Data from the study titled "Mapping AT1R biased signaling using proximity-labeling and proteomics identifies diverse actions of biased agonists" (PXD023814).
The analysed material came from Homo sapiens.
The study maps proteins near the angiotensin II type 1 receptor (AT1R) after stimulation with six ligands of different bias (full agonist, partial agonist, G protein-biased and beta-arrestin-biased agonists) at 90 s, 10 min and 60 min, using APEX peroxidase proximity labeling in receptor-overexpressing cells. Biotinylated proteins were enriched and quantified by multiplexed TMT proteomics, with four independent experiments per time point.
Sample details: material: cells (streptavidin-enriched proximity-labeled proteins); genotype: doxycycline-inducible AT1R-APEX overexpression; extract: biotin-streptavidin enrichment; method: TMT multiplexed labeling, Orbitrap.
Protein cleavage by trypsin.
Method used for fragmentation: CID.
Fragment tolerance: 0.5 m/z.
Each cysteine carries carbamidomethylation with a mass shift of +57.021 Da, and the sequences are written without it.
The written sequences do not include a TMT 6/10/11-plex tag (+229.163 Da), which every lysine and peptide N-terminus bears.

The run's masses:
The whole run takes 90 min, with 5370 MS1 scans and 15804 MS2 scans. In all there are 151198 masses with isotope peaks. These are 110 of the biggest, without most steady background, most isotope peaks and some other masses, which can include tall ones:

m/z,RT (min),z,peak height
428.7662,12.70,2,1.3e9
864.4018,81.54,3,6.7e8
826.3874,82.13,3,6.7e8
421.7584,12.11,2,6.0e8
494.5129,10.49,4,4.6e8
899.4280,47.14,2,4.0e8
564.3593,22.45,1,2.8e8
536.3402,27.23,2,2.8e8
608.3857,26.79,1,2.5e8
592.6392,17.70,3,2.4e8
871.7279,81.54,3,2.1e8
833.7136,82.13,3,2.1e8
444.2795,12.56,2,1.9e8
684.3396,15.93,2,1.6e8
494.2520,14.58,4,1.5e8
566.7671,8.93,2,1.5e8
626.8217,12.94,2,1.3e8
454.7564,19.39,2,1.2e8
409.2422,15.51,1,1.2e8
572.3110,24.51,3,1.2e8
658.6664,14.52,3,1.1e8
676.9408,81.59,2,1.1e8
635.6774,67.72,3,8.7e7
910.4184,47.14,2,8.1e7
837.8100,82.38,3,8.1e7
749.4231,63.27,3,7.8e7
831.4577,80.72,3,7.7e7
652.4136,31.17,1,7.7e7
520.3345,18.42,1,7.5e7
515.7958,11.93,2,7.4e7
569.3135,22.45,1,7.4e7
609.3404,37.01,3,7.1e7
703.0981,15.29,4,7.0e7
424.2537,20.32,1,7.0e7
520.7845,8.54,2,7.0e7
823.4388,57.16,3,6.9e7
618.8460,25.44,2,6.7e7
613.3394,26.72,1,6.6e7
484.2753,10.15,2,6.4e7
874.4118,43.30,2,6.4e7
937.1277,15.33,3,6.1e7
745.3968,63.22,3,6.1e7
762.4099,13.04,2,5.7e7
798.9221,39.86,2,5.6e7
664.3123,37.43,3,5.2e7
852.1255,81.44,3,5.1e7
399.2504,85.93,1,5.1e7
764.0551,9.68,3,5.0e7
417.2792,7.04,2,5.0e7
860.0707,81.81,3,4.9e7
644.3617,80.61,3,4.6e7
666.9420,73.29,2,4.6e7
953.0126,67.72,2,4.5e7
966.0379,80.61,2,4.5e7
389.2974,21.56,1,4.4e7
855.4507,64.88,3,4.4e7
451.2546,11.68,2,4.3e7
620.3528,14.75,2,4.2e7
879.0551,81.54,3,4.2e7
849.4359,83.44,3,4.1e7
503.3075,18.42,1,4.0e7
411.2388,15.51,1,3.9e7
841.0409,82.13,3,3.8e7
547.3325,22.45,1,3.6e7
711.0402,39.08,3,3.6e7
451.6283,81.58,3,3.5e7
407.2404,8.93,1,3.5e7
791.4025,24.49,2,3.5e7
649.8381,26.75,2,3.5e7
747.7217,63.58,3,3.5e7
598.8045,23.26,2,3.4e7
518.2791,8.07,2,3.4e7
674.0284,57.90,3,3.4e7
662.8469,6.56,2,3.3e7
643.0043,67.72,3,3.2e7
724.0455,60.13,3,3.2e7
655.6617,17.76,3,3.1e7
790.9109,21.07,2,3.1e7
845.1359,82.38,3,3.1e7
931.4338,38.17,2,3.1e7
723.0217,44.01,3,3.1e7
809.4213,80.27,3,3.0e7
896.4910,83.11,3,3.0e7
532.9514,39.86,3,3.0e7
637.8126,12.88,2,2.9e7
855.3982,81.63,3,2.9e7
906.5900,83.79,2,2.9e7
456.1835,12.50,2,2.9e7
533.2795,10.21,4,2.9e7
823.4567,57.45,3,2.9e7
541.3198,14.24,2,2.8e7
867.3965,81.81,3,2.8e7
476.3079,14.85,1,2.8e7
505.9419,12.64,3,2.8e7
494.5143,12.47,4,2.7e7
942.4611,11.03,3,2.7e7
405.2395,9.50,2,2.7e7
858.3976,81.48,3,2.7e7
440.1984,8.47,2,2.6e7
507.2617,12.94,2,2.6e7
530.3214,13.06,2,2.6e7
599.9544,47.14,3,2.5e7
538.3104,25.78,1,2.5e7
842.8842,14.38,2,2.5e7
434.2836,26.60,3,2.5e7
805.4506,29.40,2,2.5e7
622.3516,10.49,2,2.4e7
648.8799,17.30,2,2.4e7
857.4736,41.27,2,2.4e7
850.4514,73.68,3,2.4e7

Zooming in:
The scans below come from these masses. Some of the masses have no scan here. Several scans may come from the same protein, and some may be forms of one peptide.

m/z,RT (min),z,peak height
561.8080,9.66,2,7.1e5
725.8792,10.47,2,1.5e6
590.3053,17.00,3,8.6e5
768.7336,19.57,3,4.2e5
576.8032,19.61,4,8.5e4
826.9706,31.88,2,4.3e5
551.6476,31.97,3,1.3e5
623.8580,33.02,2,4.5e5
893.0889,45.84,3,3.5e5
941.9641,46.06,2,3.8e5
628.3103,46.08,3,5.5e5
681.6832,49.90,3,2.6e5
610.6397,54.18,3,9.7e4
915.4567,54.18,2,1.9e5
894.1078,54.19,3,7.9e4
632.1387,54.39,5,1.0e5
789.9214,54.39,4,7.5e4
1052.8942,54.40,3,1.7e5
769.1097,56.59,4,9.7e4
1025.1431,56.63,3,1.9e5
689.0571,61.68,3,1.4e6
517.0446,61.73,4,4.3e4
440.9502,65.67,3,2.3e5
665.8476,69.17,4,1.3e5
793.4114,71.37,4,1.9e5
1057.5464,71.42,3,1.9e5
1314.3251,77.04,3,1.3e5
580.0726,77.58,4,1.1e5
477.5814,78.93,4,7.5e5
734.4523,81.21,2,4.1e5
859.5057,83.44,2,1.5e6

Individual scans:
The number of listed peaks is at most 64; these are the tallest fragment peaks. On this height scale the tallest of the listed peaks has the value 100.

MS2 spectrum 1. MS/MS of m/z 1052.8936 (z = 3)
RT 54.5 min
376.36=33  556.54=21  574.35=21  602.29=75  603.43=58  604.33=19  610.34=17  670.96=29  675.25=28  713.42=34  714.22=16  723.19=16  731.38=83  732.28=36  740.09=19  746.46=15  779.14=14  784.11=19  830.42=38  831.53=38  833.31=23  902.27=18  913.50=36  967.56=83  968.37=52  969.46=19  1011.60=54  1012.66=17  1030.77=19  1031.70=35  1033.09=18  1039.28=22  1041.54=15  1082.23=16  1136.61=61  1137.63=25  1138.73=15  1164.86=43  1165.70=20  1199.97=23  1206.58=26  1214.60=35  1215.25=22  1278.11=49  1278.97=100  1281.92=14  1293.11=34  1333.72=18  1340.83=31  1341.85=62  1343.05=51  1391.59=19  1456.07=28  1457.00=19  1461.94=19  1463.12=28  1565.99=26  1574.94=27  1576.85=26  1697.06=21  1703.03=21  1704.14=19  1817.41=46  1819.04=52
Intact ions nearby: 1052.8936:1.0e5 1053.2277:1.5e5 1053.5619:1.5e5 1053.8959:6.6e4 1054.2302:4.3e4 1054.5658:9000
Assignment: SASVTASSESPVEIQNPYLHVEPEK
Assignment confidence: almost certain, 99%
Peaks accounted for: 376.36: y1, 574.35: b4, 602.29: y3, 670.96: y9²⁺, 675.25: b5, 731.38: y4 or b13²⁺, 746.46: b6, 779.14: b14-H2O²⁺, 830.42: y5, 833.31: b7, 967.56: y6, 968.37: y6 iso1, 1039.28: b18²⁺, 1136.61: b10, 1137.63: b10 iso1, 1206.58: y19²⁺, 1278.11: b22²⁺, 1340.83: y9, 1341.85: y22²⁺, 1391.59: b24²⁺, 1461.94: b13, 1565.99: y11-NH3, 1574.94: b14, 1703.03: b15, 1704.14: b15 iso1

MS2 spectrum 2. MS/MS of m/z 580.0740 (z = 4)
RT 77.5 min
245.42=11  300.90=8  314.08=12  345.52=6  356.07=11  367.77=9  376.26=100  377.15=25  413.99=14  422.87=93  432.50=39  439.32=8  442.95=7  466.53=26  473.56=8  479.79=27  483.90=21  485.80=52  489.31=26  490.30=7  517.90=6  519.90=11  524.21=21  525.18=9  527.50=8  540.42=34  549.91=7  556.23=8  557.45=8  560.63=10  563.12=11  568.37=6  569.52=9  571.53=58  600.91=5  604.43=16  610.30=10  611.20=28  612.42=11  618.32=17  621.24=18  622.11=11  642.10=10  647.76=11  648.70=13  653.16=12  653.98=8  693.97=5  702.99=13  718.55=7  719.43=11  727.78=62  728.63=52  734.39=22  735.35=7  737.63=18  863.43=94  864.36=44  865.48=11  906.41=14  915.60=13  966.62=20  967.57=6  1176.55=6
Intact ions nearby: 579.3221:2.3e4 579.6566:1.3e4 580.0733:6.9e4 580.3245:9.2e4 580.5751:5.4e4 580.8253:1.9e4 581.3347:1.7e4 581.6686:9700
Assignment: YIDLEPDTPLSPEELK
Assignment confidence: almost certain, 99%
Peaks accounted for: 376.26: y1, 377.15: y1 iso1, 422.87: y5²⁺, 489.31: y2, 490.30: y2 iso1, 571.53: y8²⁺, 618.32: y3, 621.24: b3, 693.97: b10²⁺, 727.78: y11²⁺, 734.39: b4, 735.35: b4 iso1, 737.63: b11²⁺, 863.43: b5, 864.36: b5 iso1, 1176.55: b8

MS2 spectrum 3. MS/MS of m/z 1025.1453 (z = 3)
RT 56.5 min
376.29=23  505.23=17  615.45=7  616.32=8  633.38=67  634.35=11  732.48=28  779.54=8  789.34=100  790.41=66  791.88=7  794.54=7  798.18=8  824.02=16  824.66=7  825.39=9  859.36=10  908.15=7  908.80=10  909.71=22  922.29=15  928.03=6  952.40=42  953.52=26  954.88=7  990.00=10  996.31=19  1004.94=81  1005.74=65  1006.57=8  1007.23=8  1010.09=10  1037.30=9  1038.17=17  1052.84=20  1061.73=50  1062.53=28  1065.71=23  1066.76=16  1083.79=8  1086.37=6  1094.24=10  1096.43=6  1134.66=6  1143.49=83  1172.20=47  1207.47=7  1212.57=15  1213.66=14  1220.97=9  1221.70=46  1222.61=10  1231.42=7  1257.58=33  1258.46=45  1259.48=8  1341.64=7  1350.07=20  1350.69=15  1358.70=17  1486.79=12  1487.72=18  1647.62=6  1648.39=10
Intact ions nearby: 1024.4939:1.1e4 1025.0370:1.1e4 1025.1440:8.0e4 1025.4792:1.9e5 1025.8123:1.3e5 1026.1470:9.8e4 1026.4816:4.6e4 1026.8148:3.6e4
Assignment: CEEMEEGYTQCSQFLYGVQEK
Assignment confidence: almost certain, 99%
Peaks accounted for: 376.29: y1, 505.23: y2, 615.45: y3-H2O, 616.32: y3-NH3, 633.38: y3, 634.35: y3 iso1, 732.48: y4, 779.54: b4, 789.34: y5, 790.41: y5 iso1, 794.54: y11²⁺, 824.02: b11²⁺, 908.15: b5, 908.80: y13²⁺, 922.29: b13-H2O²⁺, 952.40: y6, 953.52: y6 iso1, 1004.94: b14²⁺, 1010.09: y15-H2O²⁺, 1037.30: b6, 1061.73: b15²⁺, 1065.71: y7, 1066.76: y7 iso1, 1083.79: y16²⁺, 1094.24: b7, 1212.57: y8, 1220.97: b18²⁺, 1257.58: b8, 1350.07: b20²⁺, 1358.70: b9, 1486.79: b10

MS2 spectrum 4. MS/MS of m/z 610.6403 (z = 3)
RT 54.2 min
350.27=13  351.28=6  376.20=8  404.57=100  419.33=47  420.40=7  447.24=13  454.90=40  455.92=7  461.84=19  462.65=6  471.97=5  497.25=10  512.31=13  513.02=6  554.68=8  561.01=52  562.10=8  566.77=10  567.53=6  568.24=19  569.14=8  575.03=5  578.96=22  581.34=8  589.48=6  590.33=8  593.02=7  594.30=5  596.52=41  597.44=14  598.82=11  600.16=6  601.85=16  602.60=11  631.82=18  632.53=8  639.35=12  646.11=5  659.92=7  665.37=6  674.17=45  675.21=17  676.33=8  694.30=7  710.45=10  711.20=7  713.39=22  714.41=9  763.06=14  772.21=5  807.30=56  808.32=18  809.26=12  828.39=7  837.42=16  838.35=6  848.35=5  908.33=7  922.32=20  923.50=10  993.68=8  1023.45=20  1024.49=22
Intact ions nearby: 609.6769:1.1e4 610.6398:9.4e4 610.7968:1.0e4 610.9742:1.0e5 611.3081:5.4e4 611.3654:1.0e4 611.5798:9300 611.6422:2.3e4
Assignment: SEDIYADPAAYVMR
Assignment confidence: almost certain, 99%
Peaks accounted for: 404.57: y7²⁺, 419.33: b5²⁺, 454.90: b6²⁺, 461.84: y8²⁺, 497.25: y9²⁺, 512.31: b7²⁺, 561.01: b8²⁺ or b3, 568.24: y4, 569.14: y4 iso1, 578.96: y10²⁺, 596.52: b9²⁺, 631.82: b10²⁺, 639.35: y5, 674.17: b4, 675.21: b4 iso1, 710.45: y6, 713.39: b11²⁺, 763.06: b12²⁺, 807.30: y7, 808.32: y7 iso1, 828.39: b13²⁺, 837.42: b5, 838.35: b5 iso1, 908.33: b6, 922.32: y8, 923.50: y8 iso1, 1023.45: b7

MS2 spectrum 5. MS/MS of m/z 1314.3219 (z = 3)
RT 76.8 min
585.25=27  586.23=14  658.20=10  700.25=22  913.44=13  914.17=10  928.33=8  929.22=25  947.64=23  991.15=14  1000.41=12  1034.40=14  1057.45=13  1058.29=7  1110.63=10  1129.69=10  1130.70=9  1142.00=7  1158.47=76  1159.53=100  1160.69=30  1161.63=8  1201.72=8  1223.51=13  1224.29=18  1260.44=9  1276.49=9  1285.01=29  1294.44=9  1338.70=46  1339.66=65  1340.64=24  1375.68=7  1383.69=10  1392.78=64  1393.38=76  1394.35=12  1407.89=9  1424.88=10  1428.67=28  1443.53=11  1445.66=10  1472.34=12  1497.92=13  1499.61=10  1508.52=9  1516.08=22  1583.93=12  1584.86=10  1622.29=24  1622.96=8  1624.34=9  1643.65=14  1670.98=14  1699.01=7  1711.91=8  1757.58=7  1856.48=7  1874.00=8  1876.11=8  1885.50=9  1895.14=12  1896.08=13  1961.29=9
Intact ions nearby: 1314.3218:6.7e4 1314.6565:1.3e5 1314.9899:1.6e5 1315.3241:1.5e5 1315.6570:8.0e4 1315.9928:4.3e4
Assignment: AEPMPSASSAPPASSLYSSPVNSSAPLAEDIDPELAR
Assignment confidence: highly likely, 90%
Peaks accounted for: 585.25: y5, 586.23: y5 iso1, 658.20: b4, 700.25: y6, 913.44: b7, 928.33: y8, 947.64: y18²⁺, 991.15: y19²⁺, 1000.41: b8, 1034.40: y20²⁺, 1057.45: y9, 1058.29: y9 iso1, 1158.47: b10, 1223.51: y11-H2O or b23²⁺, 1338.70: y12, 1583.93: y15, 1584.86: y15 iso1, 1699.01: y34-H2O²⁺, 1874.00: b17

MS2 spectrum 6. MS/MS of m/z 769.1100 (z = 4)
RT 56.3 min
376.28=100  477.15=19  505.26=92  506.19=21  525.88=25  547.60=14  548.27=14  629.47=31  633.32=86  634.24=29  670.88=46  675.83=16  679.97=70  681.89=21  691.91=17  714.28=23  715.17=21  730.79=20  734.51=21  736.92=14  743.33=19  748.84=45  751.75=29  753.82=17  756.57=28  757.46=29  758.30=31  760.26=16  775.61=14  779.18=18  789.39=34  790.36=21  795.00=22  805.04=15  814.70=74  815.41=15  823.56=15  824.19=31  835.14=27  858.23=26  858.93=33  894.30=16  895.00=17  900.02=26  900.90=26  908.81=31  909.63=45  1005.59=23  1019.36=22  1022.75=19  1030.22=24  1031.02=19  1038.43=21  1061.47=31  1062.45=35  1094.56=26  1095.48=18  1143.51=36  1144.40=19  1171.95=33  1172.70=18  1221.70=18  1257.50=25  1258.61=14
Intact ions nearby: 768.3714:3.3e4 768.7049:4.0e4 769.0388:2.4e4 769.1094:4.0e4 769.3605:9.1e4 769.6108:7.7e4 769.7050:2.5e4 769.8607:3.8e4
The same neutral mass as scan 3, at another charge and at about the same time. Shared peaks include that scan's b8, b11²⁺, b15²⁺, y1, y2, y3, y5 and y13²⁺.
Assignment: CEEMEEGYTQCSQFLYGVQEK
Assignment confidence: almost certain, 99%
Peaks accounted for: 376.28: y1, 505.26: y2, 506.19: y2 iso1, 633.32: y3, 634.24: y3 iso1, 670.88: y9²⁺, 714.28: y10²⁺, 779.18: b4, 789.39: y5, 790.36: y5 iso1, 824.19: b11²⁺, 858.93: y12²⁺, 908.81: y13²⁺, 1019.36: b6-H2O or y15²⁺, 1061.47: b15²⁺, 1171.95: b17²⁺, 1257.50: b8, 1258.61: b8 iso1

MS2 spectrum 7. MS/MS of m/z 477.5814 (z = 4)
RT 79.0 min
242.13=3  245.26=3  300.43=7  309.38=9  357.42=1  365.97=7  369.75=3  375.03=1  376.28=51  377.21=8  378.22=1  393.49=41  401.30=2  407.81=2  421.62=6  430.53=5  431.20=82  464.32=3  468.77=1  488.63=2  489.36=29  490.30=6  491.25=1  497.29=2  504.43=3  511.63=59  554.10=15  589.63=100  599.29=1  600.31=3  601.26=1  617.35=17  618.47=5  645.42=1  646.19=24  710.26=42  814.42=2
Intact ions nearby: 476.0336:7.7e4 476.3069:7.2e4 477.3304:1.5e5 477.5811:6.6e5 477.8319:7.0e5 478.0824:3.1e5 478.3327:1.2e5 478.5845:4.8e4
Assignment: KLPPVLAIQLK
Assignment confidence: almost certain, 99%
Peaks accounted for: 245.26: y2²⁺, 309.38: y3²⁺, 365.97: y4²⁺, 376.28: y1, 377.21: y1 iso1, 489.36: y2, 490.30: y2 iso1, 497.29: b5²⁺, 554.10: b6²⁺, 589.63: b7²⁺, 600.31: y3-NH3, 601.26: y3-NH3 iso1, 617.35: y3, 618.47: y3 iso1, 646.19: b8²⁺, 710.26: b9²⁺

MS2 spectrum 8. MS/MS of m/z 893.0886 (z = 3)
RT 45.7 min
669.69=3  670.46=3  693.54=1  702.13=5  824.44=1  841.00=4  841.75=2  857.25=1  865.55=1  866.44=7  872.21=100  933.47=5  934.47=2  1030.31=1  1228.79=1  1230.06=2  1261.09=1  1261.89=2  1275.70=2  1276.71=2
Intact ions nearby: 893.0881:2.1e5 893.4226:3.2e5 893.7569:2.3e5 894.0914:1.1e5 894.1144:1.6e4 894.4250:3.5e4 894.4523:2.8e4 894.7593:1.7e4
Assignment: DNLTLWTSDM(ox)QGDGEEQNK + a sodium ion in place of a proton (+21.982 Da) (site open)
Assignment confidence: about even, 40%
Peaks accounted for: 702.13: y10²⁺, 933.47: y6, 934.47: y6 iso1, 1275.70: b9

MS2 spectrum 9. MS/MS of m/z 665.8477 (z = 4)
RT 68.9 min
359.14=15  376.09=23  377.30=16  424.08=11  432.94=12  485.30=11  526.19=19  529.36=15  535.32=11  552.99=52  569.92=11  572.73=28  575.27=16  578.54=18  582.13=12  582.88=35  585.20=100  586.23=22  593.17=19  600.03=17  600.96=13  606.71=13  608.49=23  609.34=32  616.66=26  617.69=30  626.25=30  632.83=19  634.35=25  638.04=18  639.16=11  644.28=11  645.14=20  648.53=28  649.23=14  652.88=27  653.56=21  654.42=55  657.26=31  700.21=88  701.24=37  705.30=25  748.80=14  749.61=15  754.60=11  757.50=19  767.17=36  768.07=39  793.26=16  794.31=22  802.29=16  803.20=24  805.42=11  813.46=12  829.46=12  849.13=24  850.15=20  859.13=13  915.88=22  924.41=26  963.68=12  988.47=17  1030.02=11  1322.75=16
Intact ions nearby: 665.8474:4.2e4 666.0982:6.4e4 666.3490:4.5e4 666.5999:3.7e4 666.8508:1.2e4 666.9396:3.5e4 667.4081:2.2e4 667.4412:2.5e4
Relative to scan 5, the neutral mass is about 1280.58 Da lighter. Recurring here: scan 5's y5 and y6. Shifted by that mass: scan 5's b17 to 593.17 (b3 here).
Assignment: SLYSSPVNSSAPLAEDIDPELAR
Assignment confidence: almost certain, 99%
Peaks accounted for: 359.14: y3, 529.36: y9²⁺, 575.27: b3-H2O, 582.88: b9²⁺, 585.20: y5, 586.23: y5 iso1, 593.17: b3, 652.88: b11-H2O²⁺, 700.21: y6, 701.24: y6 iso1, 705.30: y13²⁺, 748.80: y14²⁺, 767.17: b5 or b13²⁺, 802.29: b14²⁺, 813.46: y7, 924.41: b16²⁺, 1322.75: b11

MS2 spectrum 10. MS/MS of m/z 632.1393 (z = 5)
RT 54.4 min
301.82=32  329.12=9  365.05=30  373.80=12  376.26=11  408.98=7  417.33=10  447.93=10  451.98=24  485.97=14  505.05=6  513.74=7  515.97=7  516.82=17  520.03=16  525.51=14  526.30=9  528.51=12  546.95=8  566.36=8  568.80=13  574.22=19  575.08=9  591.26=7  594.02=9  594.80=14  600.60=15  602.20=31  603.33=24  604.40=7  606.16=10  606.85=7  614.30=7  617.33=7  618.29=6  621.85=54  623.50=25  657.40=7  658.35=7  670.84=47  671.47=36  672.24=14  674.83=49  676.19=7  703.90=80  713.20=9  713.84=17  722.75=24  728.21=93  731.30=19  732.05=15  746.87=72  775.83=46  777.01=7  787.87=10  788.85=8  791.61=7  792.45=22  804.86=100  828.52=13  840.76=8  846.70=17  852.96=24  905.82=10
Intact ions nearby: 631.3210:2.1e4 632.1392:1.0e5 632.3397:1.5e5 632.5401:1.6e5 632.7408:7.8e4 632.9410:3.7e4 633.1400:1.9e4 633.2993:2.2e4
The same neutral mass as scan 1, at another charge and at about the same time. Recurring here: that scan's b4, y1, y3 and y9²⁺.
Assignment: SASVTASSESPVEIQNPYLHVEPEK
Assignment confidence: almost certain, 99%
Peaks accounted for: 301.82: y3²⁺, 376.26: y1, 505.05: y2, 574.22: b4, 575.08: b4 iso1, 602.20: y3, 657.40: b5-H2O, 670.84: y9²⁺, 731.30: y4, 787.87: b14²⁺

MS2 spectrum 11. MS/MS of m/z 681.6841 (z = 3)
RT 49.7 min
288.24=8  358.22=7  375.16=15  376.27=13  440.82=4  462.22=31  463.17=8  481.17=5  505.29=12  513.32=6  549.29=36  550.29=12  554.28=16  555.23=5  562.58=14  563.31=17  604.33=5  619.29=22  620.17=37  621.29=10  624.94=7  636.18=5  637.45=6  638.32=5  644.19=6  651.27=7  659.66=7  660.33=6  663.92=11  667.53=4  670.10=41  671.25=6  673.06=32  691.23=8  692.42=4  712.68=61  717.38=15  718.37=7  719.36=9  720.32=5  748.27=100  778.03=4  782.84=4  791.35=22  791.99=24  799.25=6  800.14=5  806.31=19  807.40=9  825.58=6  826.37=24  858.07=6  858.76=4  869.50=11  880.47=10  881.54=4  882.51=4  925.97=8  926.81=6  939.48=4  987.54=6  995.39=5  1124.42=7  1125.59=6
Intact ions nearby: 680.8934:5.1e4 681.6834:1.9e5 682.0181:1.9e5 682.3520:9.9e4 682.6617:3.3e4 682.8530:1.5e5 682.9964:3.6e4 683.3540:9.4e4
Assignment: QPVYYDELDAASSSLR
Assignment confidence: almost certain, 99%
Peaks accounted for: 288.24: y2, 358.22: b1, 375.16: y3, 462.22: y4, 463.17: y4 iso1, 549.29: y5, 550.29: y5 iso1, 554.28: b3, 555.23: b3 iso1, 619.29: b8²⁺, 620.17: y6, 621.29: y6 iso1, 663.92: y12²⁺, 691.23: y7, 692.42: y7 iso1, 712.68: b10²⁺, 717.38: b4, 718.37: b4 iso1, 748.27: b11²⁺, 791.35: b12²⁺, 806.31: y8, 807.40: y8 iso1, 826.37: b13-H2O²⁺ or b13-NH3²⁺, 869.50: b14-H2O²⁺, 880.47: b5, 881.54: b5 iso1, 995.39: b6, 1124.42: b7, 1125.59: b7 iso1

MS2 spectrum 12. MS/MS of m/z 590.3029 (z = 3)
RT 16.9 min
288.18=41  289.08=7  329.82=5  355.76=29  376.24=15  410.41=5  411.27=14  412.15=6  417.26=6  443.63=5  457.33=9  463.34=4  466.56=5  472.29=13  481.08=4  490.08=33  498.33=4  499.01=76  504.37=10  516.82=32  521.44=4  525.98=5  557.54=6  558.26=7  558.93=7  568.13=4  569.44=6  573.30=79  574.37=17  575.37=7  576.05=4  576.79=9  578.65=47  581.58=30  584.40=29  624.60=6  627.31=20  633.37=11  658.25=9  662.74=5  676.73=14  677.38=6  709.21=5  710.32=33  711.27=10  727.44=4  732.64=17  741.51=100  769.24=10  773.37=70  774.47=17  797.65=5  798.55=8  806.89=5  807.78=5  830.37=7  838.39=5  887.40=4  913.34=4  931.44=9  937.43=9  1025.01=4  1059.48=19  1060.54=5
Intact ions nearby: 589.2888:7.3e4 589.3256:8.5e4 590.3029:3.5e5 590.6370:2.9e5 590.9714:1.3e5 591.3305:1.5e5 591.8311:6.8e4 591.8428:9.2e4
Assignment: NQWDGTQHGVELR
Assignment confidence: almost certain, 99%
Peaks accounted for: 288.18: y2, 355.76: y6²⁺, 417.26: y3, 457.33: b6-H2O²⁺, 472.29: b2, 498.33: y4-H2O, 499.01: y9²⁺, 573.30: y5, 574.37: y5 iso1, 584.40: p-H2O³⁺, 627.31: b9²⁺, 658.25: b3, 676.73: b10²⁺, 710.32: y6, 711.27: y6 iso1, 741.51: b11²⁺, 773.37: b4, 774.47: b4 iso1, 830.37: b5, 838.39: y7, 931.44: b6, 1059.48: b7, 1060.54: b7 iso1

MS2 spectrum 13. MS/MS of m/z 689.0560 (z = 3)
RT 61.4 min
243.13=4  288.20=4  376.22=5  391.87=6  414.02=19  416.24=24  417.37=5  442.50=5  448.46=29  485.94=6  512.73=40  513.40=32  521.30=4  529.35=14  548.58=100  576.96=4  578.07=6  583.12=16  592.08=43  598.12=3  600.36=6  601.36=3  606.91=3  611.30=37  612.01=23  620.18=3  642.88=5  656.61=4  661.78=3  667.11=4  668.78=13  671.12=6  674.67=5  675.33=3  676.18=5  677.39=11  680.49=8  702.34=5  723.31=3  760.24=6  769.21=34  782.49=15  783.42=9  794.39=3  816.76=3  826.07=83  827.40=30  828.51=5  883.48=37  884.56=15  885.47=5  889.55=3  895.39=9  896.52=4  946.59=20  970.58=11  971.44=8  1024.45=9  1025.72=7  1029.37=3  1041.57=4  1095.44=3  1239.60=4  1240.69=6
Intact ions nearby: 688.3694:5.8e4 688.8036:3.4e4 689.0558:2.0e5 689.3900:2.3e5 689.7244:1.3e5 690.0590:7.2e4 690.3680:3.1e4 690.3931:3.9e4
Assignment: QPDVILEASGPEAIQIR
Assignment confidence: almost certain, 99%
Peaks accounted for: 288.20: y2, 414.02: y7²⁺, 416.24: y3, 417.37: y3 iso1, 442.50: y8²⁺, 448.46: b6²⁺, 485.94: y9²⁺, 521.30: y10²⁺, 529.35: y4, 548.58: b8²⁺, 592.08: b9²⁺, 600.36: y5, 601.36: y5 iso1, 611.30: b10-H2O²⁺, 668.78: b11²⁺, 769.21: b13²⁺, 782.49: b5, 783.42: b5 iso1, 883.48: y8, 884.56: y8 iso1, 889.55: b15²⁺, 895.39: b6, 896.52: b6 iso1, 970.58: y9, 971.44: y9 iso1, 1024.45: b7, 1041.57: y10, 1095.44: b8, 1239.60: b10

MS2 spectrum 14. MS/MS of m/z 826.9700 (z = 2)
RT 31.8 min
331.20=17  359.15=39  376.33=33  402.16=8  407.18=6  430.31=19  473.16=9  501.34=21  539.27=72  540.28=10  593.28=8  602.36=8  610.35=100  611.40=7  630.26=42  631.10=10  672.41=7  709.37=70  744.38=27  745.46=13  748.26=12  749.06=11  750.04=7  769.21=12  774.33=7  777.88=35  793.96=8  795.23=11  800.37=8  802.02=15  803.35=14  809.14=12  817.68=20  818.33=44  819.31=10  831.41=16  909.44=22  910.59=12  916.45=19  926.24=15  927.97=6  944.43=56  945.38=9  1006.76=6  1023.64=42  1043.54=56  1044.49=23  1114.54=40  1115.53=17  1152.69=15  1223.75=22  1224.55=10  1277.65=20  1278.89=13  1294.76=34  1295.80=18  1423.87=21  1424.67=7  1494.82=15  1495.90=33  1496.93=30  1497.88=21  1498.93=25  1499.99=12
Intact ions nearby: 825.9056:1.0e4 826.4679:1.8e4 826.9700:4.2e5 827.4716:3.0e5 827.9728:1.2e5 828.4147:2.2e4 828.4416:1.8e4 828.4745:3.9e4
Assignment: EAAENSLVAYK
Assignment confidence: almost certain, 99%
Peaks accounted for: 331.20: a1, 359.15: b1, 376.33: y1, 402.16: a2, 430.31: b2, 473.16: a3, 501.34: b3, 539.27: y2, 540.28: y2 iso1, 593.28: y3-NH3, 602.36: a4, 610.35: y3, 611.40: y3 iso1, 630.26: b4, 631.10: b4 iso1, 709.37: y4, 744.38: b5, 745.46: b5 iso1, 803.35: a6, 818.33: p-H2O²⁺, 831.41: b6, 909.44: y6, 910.59: y6 iso1, 916.45: a7, 944.43: b7, 945.38: b7 iso1, 1006.76: y7-NH3, 1023.64: y7, 1043.54: b8, 1044.49: b8 iso1, 1114.54: b9, 1115.53: b9 iso1, 1152.69: y8, 1223.75: y9, 1277.65: b10, 1294.76: y10, 1295.80: y10 iso1

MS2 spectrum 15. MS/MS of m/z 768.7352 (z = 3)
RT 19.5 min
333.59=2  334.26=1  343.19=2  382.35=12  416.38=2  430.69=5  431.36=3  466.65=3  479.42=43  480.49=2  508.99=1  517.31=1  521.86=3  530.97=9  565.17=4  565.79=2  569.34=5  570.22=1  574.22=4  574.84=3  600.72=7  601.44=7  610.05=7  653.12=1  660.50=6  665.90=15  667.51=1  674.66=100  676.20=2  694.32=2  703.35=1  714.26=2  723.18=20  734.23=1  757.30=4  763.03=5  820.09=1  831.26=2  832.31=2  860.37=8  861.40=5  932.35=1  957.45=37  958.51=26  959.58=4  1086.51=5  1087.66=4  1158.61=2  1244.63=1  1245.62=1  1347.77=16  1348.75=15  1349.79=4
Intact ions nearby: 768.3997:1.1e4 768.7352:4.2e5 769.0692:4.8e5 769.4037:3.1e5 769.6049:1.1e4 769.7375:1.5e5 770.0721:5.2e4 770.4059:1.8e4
Assignment: YSTLHTQSAEPPPPPEPAR
Assignment confidence: almost certain, 99%
Peaks accounted for: 333.59: y6²⁺, 343.19: y3, 382.35: y7²⁺, 430.69: y8²⁺, 466.65: b6²⁺, 479.42: y9²⁺, 530.97: b7²⁺, 569.34: y5, 570.22: y5 iso1, 574.22: b8²⁺, 600.72: b9-H2O²⁺, 610.05: b9²⁺, 674.66: b10²⁺, 723.18: b11²⁺, 860.37: y8, 861.40: y8 iso1, 957.45: y9, 958.51: y9 iso1, 1086.51: y10, 1087.66: y10 iso1, 1244.63: y12, 1347.77: b10, 1348.75: b10 iso1

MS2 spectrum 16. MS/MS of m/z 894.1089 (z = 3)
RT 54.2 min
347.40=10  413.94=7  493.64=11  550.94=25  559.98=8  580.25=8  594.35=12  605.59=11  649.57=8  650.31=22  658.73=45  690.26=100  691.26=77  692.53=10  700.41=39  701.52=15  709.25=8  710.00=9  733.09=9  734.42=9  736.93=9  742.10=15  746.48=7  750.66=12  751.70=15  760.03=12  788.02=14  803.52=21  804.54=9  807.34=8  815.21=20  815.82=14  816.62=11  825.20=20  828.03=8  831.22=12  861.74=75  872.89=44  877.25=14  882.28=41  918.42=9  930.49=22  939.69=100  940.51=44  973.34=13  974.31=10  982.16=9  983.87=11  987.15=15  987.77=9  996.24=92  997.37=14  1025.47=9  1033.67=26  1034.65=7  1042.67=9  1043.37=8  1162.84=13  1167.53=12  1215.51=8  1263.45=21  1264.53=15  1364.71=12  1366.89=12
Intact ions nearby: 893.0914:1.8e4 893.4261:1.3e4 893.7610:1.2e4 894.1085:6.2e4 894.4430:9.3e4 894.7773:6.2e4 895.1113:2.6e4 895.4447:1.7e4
Assignment: LVYQHDDSETTEDDIPFVATR
Assignment confidence: almost certain, 99%
Peaks accounted for: 347.40: y3, 550.94: b7²⁺, 594.35: b8²⁺, 658.73: b9²⁺, 690.26: y6, 700.41: b10-H2O²⁺, 709.25: b10²⁺, 760.03: b11²⁺, 803.52: y7, 804.54: y7 iso1, 872.89: b13-H2O²⁺, 882.28: b13²⁺, 918.42: y8, 930.49: b14-H2O²⁺, 939.69: b14²⁺, 987.15: b15-H2O²⁺, 996.24: b15²⁺, 1033.67: y9, 1034.65: y9 iso1, 1167.53: b18²⁺, 1263.45: y11, 1264.53: y11 iso1, 1364.71: y12

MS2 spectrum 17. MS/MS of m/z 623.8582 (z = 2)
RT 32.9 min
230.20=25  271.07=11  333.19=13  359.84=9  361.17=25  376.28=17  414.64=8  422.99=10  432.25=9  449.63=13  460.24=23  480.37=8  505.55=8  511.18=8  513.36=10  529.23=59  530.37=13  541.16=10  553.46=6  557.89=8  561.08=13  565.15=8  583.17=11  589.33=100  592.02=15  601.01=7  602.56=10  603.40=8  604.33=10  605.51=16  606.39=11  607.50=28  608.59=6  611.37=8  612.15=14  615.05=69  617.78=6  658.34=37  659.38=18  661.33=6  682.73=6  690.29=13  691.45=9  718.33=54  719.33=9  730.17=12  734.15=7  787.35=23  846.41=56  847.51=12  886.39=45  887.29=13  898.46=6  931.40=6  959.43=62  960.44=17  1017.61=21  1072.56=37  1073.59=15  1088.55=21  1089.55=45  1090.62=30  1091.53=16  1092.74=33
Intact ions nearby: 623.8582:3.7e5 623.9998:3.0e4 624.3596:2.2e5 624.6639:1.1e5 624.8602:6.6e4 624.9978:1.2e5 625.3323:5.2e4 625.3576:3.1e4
Assignment: MVEEQLIR
Assignment confidence: almost certain, 99%
Peaks accounted for: 333.19: a1, 361.17: b1, 432.25: a2, 460.24: b2, 529.23: y4, 530.37: y4 iso1, 589.33: b3, 615.05: p-H2O²⁺, 658.34: y5, 659.38: y5 iso1, 690.29: a4, 718.33: b4, 719.33: b4 iso1, 787.35: y6, 846.41: b5, 847.51: b5 iso1, 886.39: y7, 887.29: y7 iso1, 931.40: a6, 959.43: b6, 960.44: b6 iso1, 1072.56: b7, 1073.59: b7 iso1

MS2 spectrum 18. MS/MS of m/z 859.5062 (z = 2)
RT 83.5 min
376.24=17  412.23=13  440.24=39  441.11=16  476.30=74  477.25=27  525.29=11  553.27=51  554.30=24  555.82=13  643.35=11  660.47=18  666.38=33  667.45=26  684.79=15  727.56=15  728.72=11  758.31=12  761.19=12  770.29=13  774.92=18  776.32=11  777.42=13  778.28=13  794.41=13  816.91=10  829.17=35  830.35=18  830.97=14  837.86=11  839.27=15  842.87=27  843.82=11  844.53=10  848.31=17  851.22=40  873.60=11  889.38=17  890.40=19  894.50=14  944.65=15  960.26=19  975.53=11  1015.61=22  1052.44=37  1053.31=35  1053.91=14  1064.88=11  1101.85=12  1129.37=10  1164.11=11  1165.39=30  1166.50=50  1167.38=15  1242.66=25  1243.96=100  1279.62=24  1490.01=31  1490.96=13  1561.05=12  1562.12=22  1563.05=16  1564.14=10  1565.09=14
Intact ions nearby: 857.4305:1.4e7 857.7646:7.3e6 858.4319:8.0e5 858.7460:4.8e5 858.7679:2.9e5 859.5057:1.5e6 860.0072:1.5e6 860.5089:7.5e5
Assignment: PLIIYNAIDSLTR
Assignment confidence: about even, 45%
Peaks accounted for: 412.23: a2, 440.24: b2, 441.11: b2 iso1, 476.30: y4, 477.25: y4 iso1, 525.29: a3, 553.27: b3, 554.30: b3 iso1, 666.38: b4, 758.31: y7-NH3, 851.22: p-NH3²⁺, 889.38: y8, 1052.44: y9, 1165.39: y10, 1242.66: b9

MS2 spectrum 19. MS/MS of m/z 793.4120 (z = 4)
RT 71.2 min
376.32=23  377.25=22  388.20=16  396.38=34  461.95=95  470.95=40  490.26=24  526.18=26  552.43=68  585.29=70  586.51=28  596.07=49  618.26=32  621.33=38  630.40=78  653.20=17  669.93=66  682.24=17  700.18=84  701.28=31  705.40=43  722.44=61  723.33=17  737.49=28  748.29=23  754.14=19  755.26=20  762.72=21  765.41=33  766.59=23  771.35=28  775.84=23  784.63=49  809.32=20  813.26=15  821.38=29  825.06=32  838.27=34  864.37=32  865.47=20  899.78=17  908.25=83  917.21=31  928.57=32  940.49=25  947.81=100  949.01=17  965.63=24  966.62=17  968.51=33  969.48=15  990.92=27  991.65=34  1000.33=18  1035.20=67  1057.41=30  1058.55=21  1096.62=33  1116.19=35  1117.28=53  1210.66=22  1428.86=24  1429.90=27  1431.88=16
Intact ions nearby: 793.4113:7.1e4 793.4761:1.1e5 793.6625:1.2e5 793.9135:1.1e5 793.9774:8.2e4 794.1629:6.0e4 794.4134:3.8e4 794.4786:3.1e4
Compared with scan 9, this peptide measures about 510.26 Da heavier. Shared peaks include that scan's y5, y6 and y7. Moved by the same mass, divided by the ion's charge: that scan's b9²⁺ to 838.27 (b15²⁺ here).
Assignment: SAPPASSLYSSPVNSSAPLAEDIDPELAR
Assignment confidence: highly likely, 90%
Peaks accounted for: 388.20: b2, 585.29: y5, 621.33: y11²⁺, 653.20: b5, 669.93: y12²⁺, 700.18: y6, 701.28: y6 iso1, 722.44: b6-H2O, 723.33: b6-H2O iso1, 737.49: b13²⁺, 809.32: b7-H2O, 813.26: y7, 838.27: b15²⁺, 908.25: b17-H2O²⁺, 917.21: b17²⁺, 928.57: y8, 940.49: b8, 947.81: y18²⁺, 965.63: b18²⁺, 990.92: y19²⁺, 1057.41: y9, 1058.55: y9 iso1, 1116.19: y21²⁺

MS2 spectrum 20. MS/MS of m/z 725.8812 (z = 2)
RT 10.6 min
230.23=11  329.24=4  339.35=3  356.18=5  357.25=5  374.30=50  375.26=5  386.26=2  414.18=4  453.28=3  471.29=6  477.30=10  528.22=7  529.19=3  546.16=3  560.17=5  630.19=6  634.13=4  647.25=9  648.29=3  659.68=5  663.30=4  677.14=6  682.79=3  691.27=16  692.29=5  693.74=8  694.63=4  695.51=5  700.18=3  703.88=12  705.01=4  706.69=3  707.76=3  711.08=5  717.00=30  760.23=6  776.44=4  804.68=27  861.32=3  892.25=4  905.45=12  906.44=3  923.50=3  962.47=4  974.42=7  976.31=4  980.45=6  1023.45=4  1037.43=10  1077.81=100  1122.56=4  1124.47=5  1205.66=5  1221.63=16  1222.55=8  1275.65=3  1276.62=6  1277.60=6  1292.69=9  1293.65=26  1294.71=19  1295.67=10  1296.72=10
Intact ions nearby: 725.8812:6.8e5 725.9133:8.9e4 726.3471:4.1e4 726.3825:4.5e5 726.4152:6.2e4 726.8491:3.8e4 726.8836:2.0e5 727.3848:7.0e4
Assignment: PSGGYITGDQAR
Assignment confidence: almost certain, 99%
Peaks accounted for: 356.18: y3-H2O, 374.30: y3, 375.26: y3 iso1, 386.26: a2, 414.18: b2, 453.28: b3-H2O, 471.29: b3, 546.16: y5, 630.19: y6-NH3, 647.25: y6, 648.29: y6 iso1, 663.30: a5, 691.27: b5, 692.29: b5 iso1, 717.00: p-H2O²⁺, 776.44: a6, 905.45: b7, 923.50: y8, 980.45: y9, 1037.43: y10, 1124.47: y11, 1205.66: b10, 1276.62: b11, 1277.60: b11 iso1

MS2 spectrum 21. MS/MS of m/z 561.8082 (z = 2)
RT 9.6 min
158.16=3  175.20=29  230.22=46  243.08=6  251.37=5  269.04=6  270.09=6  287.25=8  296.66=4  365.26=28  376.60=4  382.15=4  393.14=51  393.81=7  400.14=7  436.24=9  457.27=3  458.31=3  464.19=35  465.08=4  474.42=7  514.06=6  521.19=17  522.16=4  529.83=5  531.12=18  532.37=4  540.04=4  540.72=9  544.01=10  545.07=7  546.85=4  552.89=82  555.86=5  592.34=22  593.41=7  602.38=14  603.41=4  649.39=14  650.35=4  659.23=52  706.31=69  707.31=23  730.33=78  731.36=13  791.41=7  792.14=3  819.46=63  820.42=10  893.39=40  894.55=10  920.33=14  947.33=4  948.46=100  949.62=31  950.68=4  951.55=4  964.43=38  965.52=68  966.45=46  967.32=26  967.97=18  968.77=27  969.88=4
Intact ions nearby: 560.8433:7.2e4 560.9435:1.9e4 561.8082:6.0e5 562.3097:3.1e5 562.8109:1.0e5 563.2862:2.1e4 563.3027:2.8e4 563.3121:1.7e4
Assignment: YAGAGGLER
Assignment confidence: almost certain, 99%
Peaks accounted for: 175.20: y1, 365.26: a1, 393.14: b1, 400.14: y3-NH3, 436.24: a2, 457.27: y4-NH3, 464.19: b2, 465.08: b2 iso1, 521.19: b3, 522.16: b3 iso1, 531.12: y5, 552.89: p-H2O²⁺, 592.34: b4, 593.41: b4 iso1, 602.38: y6, 603.41: y6 iso1, 649.39: b5, 650.35: b5 iso1, 659.23: y7, 706.31: b6, 707.31: b6 iso1, 730.33: y8, 731.36: y8 iso1, 791.41: a7, 819.46: b7, 820.42: b7 iso1, 948.46: b8, 949.62: b8 iso1

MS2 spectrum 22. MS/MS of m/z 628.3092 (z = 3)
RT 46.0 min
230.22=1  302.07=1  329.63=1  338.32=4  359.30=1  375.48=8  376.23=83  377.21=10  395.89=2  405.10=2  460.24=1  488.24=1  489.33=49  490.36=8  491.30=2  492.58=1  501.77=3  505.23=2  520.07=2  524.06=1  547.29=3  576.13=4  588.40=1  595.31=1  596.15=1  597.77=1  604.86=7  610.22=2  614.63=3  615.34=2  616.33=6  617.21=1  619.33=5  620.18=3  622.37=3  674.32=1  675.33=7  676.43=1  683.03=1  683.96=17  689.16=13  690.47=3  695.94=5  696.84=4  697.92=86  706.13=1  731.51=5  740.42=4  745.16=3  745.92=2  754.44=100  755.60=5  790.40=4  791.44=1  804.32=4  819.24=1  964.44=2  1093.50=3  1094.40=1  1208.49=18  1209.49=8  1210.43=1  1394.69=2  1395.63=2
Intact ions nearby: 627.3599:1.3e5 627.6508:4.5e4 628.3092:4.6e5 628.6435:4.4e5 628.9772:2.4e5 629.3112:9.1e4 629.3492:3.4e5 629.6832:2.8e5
Assignment: CGEIDCEDWIK
Assignment confidence: almost certain, 99%
Peaks accounted for: 338.32: y3²⁺, 376.23: y1, 377.21: y1 iso1, 395.89: y4²⁺, 489.33: y2, 490.36: y2 iso1, 547.29: b7²⁺, 576.13: b3, 604.86: b8²⁺, 622.37: p-H2O³⁺, 675.33: y3, 676.43: y3 iso1, 689.16: b4 or b9-H2O²⁺, 697.92: b9²⁺, 754.44: b10²⁺, 790.40: y4, 791.44: y4 iso1, 804.32: b5, 1093.50: b7, 1094.40: b7 iso1, 1208.49: b8, 1209.49: b8 iso1

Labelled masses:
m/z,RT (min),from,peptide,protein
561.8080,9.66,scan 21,YAGAGGLER,C6orf132
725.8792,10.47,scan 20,PSGGYITGDQAR,ITSN2
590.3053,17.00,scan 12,NQWDGTQHGVELR,UTRN
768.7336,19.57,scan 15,YSTLHTQSAEPPPPPEPAR,CD99L2
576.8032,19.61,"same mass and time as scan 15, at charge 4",YSTLHTQSAEPPPPPEPAR,CD99L2
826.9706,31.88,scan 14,EAAENSLVAYK,YWHAE
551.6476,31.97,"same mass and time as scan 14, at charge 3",EAAENSLVAYK,YWHAE
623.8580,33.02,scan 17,MVEEQLIR,CSPG4
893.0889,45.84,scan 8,"DNLTLWTSDM(ox)QGDGEEQNK, carrying a sodium ion in place of a proton (+21.982 Da) at an undetermined site (only a guess)","YWHAE, if the peptide is right"
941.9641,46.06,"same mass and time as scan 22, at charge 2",CGEIDCEDWIK,EPRS1
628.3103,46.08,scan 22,CGEIDCEDWIK,EPRS1
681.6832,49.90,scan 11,QPVYYDELDAASSSLR,PLEKHA6
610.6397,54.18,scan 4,SEDIYADPAAYVMR,PLEKHA6
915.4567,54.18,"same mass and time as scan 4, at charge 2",SEDIYADPAAYVMR,PLEKHA6
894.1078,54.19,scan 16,LVYQHDDSETTEDDIPFVATR,CSPG4
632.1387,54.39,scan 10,SASVTASSESPVEIQNPYLHVEPEK,TP53BP2
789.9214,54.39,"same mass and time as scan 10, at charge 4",SASVTASSESPVEIQNPYLHVEPEK,TP53BP2
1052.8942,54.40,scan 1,SASVTASSESPVEIQNPYLHVEPEK,TP53BP2
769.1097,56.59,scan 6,CEEMEEGYTQCSQFLYGVQEK,TP53BP2
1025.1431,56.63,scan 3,CEEMEEGYTQCSQFLYGVQEK,TP53BP2
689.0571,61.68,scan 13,QPDVILEASGPEAIQIR,UTRN
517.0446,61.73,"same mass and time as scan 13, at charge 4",QPDVILEASGPEAIQIR,UTRN
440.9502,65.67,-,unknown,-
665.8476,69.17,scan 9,SLYSSPVNSSAPLAEDIDPELAR,HGS
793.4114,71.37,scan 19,SAPPASSLYSSPVNSSAPLAEDIDPELAR,HGS
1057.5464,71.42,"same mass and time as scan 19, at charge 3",SAPPASSLYSSPVNSSAPLAEDIDPELAR,HGS
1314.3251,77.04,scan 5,AEPMPSASSAPPASSLYSSPVNSSAPLAEDIDPELAR,HGS
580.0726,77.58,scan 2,YIDLEPDTPLSPEELK,PLEKHA6
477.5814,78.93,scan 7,KLPPVLAIQLK,USP9X
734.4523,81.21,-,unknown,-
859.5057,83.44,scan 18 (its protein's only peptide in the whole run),PLIIYNAIDSLTR (only a guess),"GNAZ, if the peptide is right (rests on one peptide)"

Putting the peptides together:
- Scans 1, 3, 6 and 10: 2 peptides of Apoptosis-stimulating of p53 protein 2 (TP53BP2, Q13625). These scans cover residues 774-798 and 1033-1053 of its 1128 residues.
- Scans 2, 4 and 11: 3 peptides of Pleckstrin homology domain-containing family A member 6 (PLEKHA6, Q9Y2H5). These scans cover residues 430-445, 488-501 and 930-945 of its 1048 residues.
- Scans 5, 9 and 19: 3 peptides of Hepatocyte growth factor-regulated tyrosine kinase substrate (HGS, O14964). These scans cover residues 292-328 of its 777 residues.
- Scans 12 and 13: 2 peptides of Utrophin (UTRN, P46939). These scans cover residues 1931-1947 and 2315-2327 of its 3433 residues.
- Scans 16 and 17: 2 peptides of Chondroitin sulfate proteoglycan 4 (CSPG4, Q6UVK1). These scans cover residues 970-990 and 1424-1431 of its 2322 residues.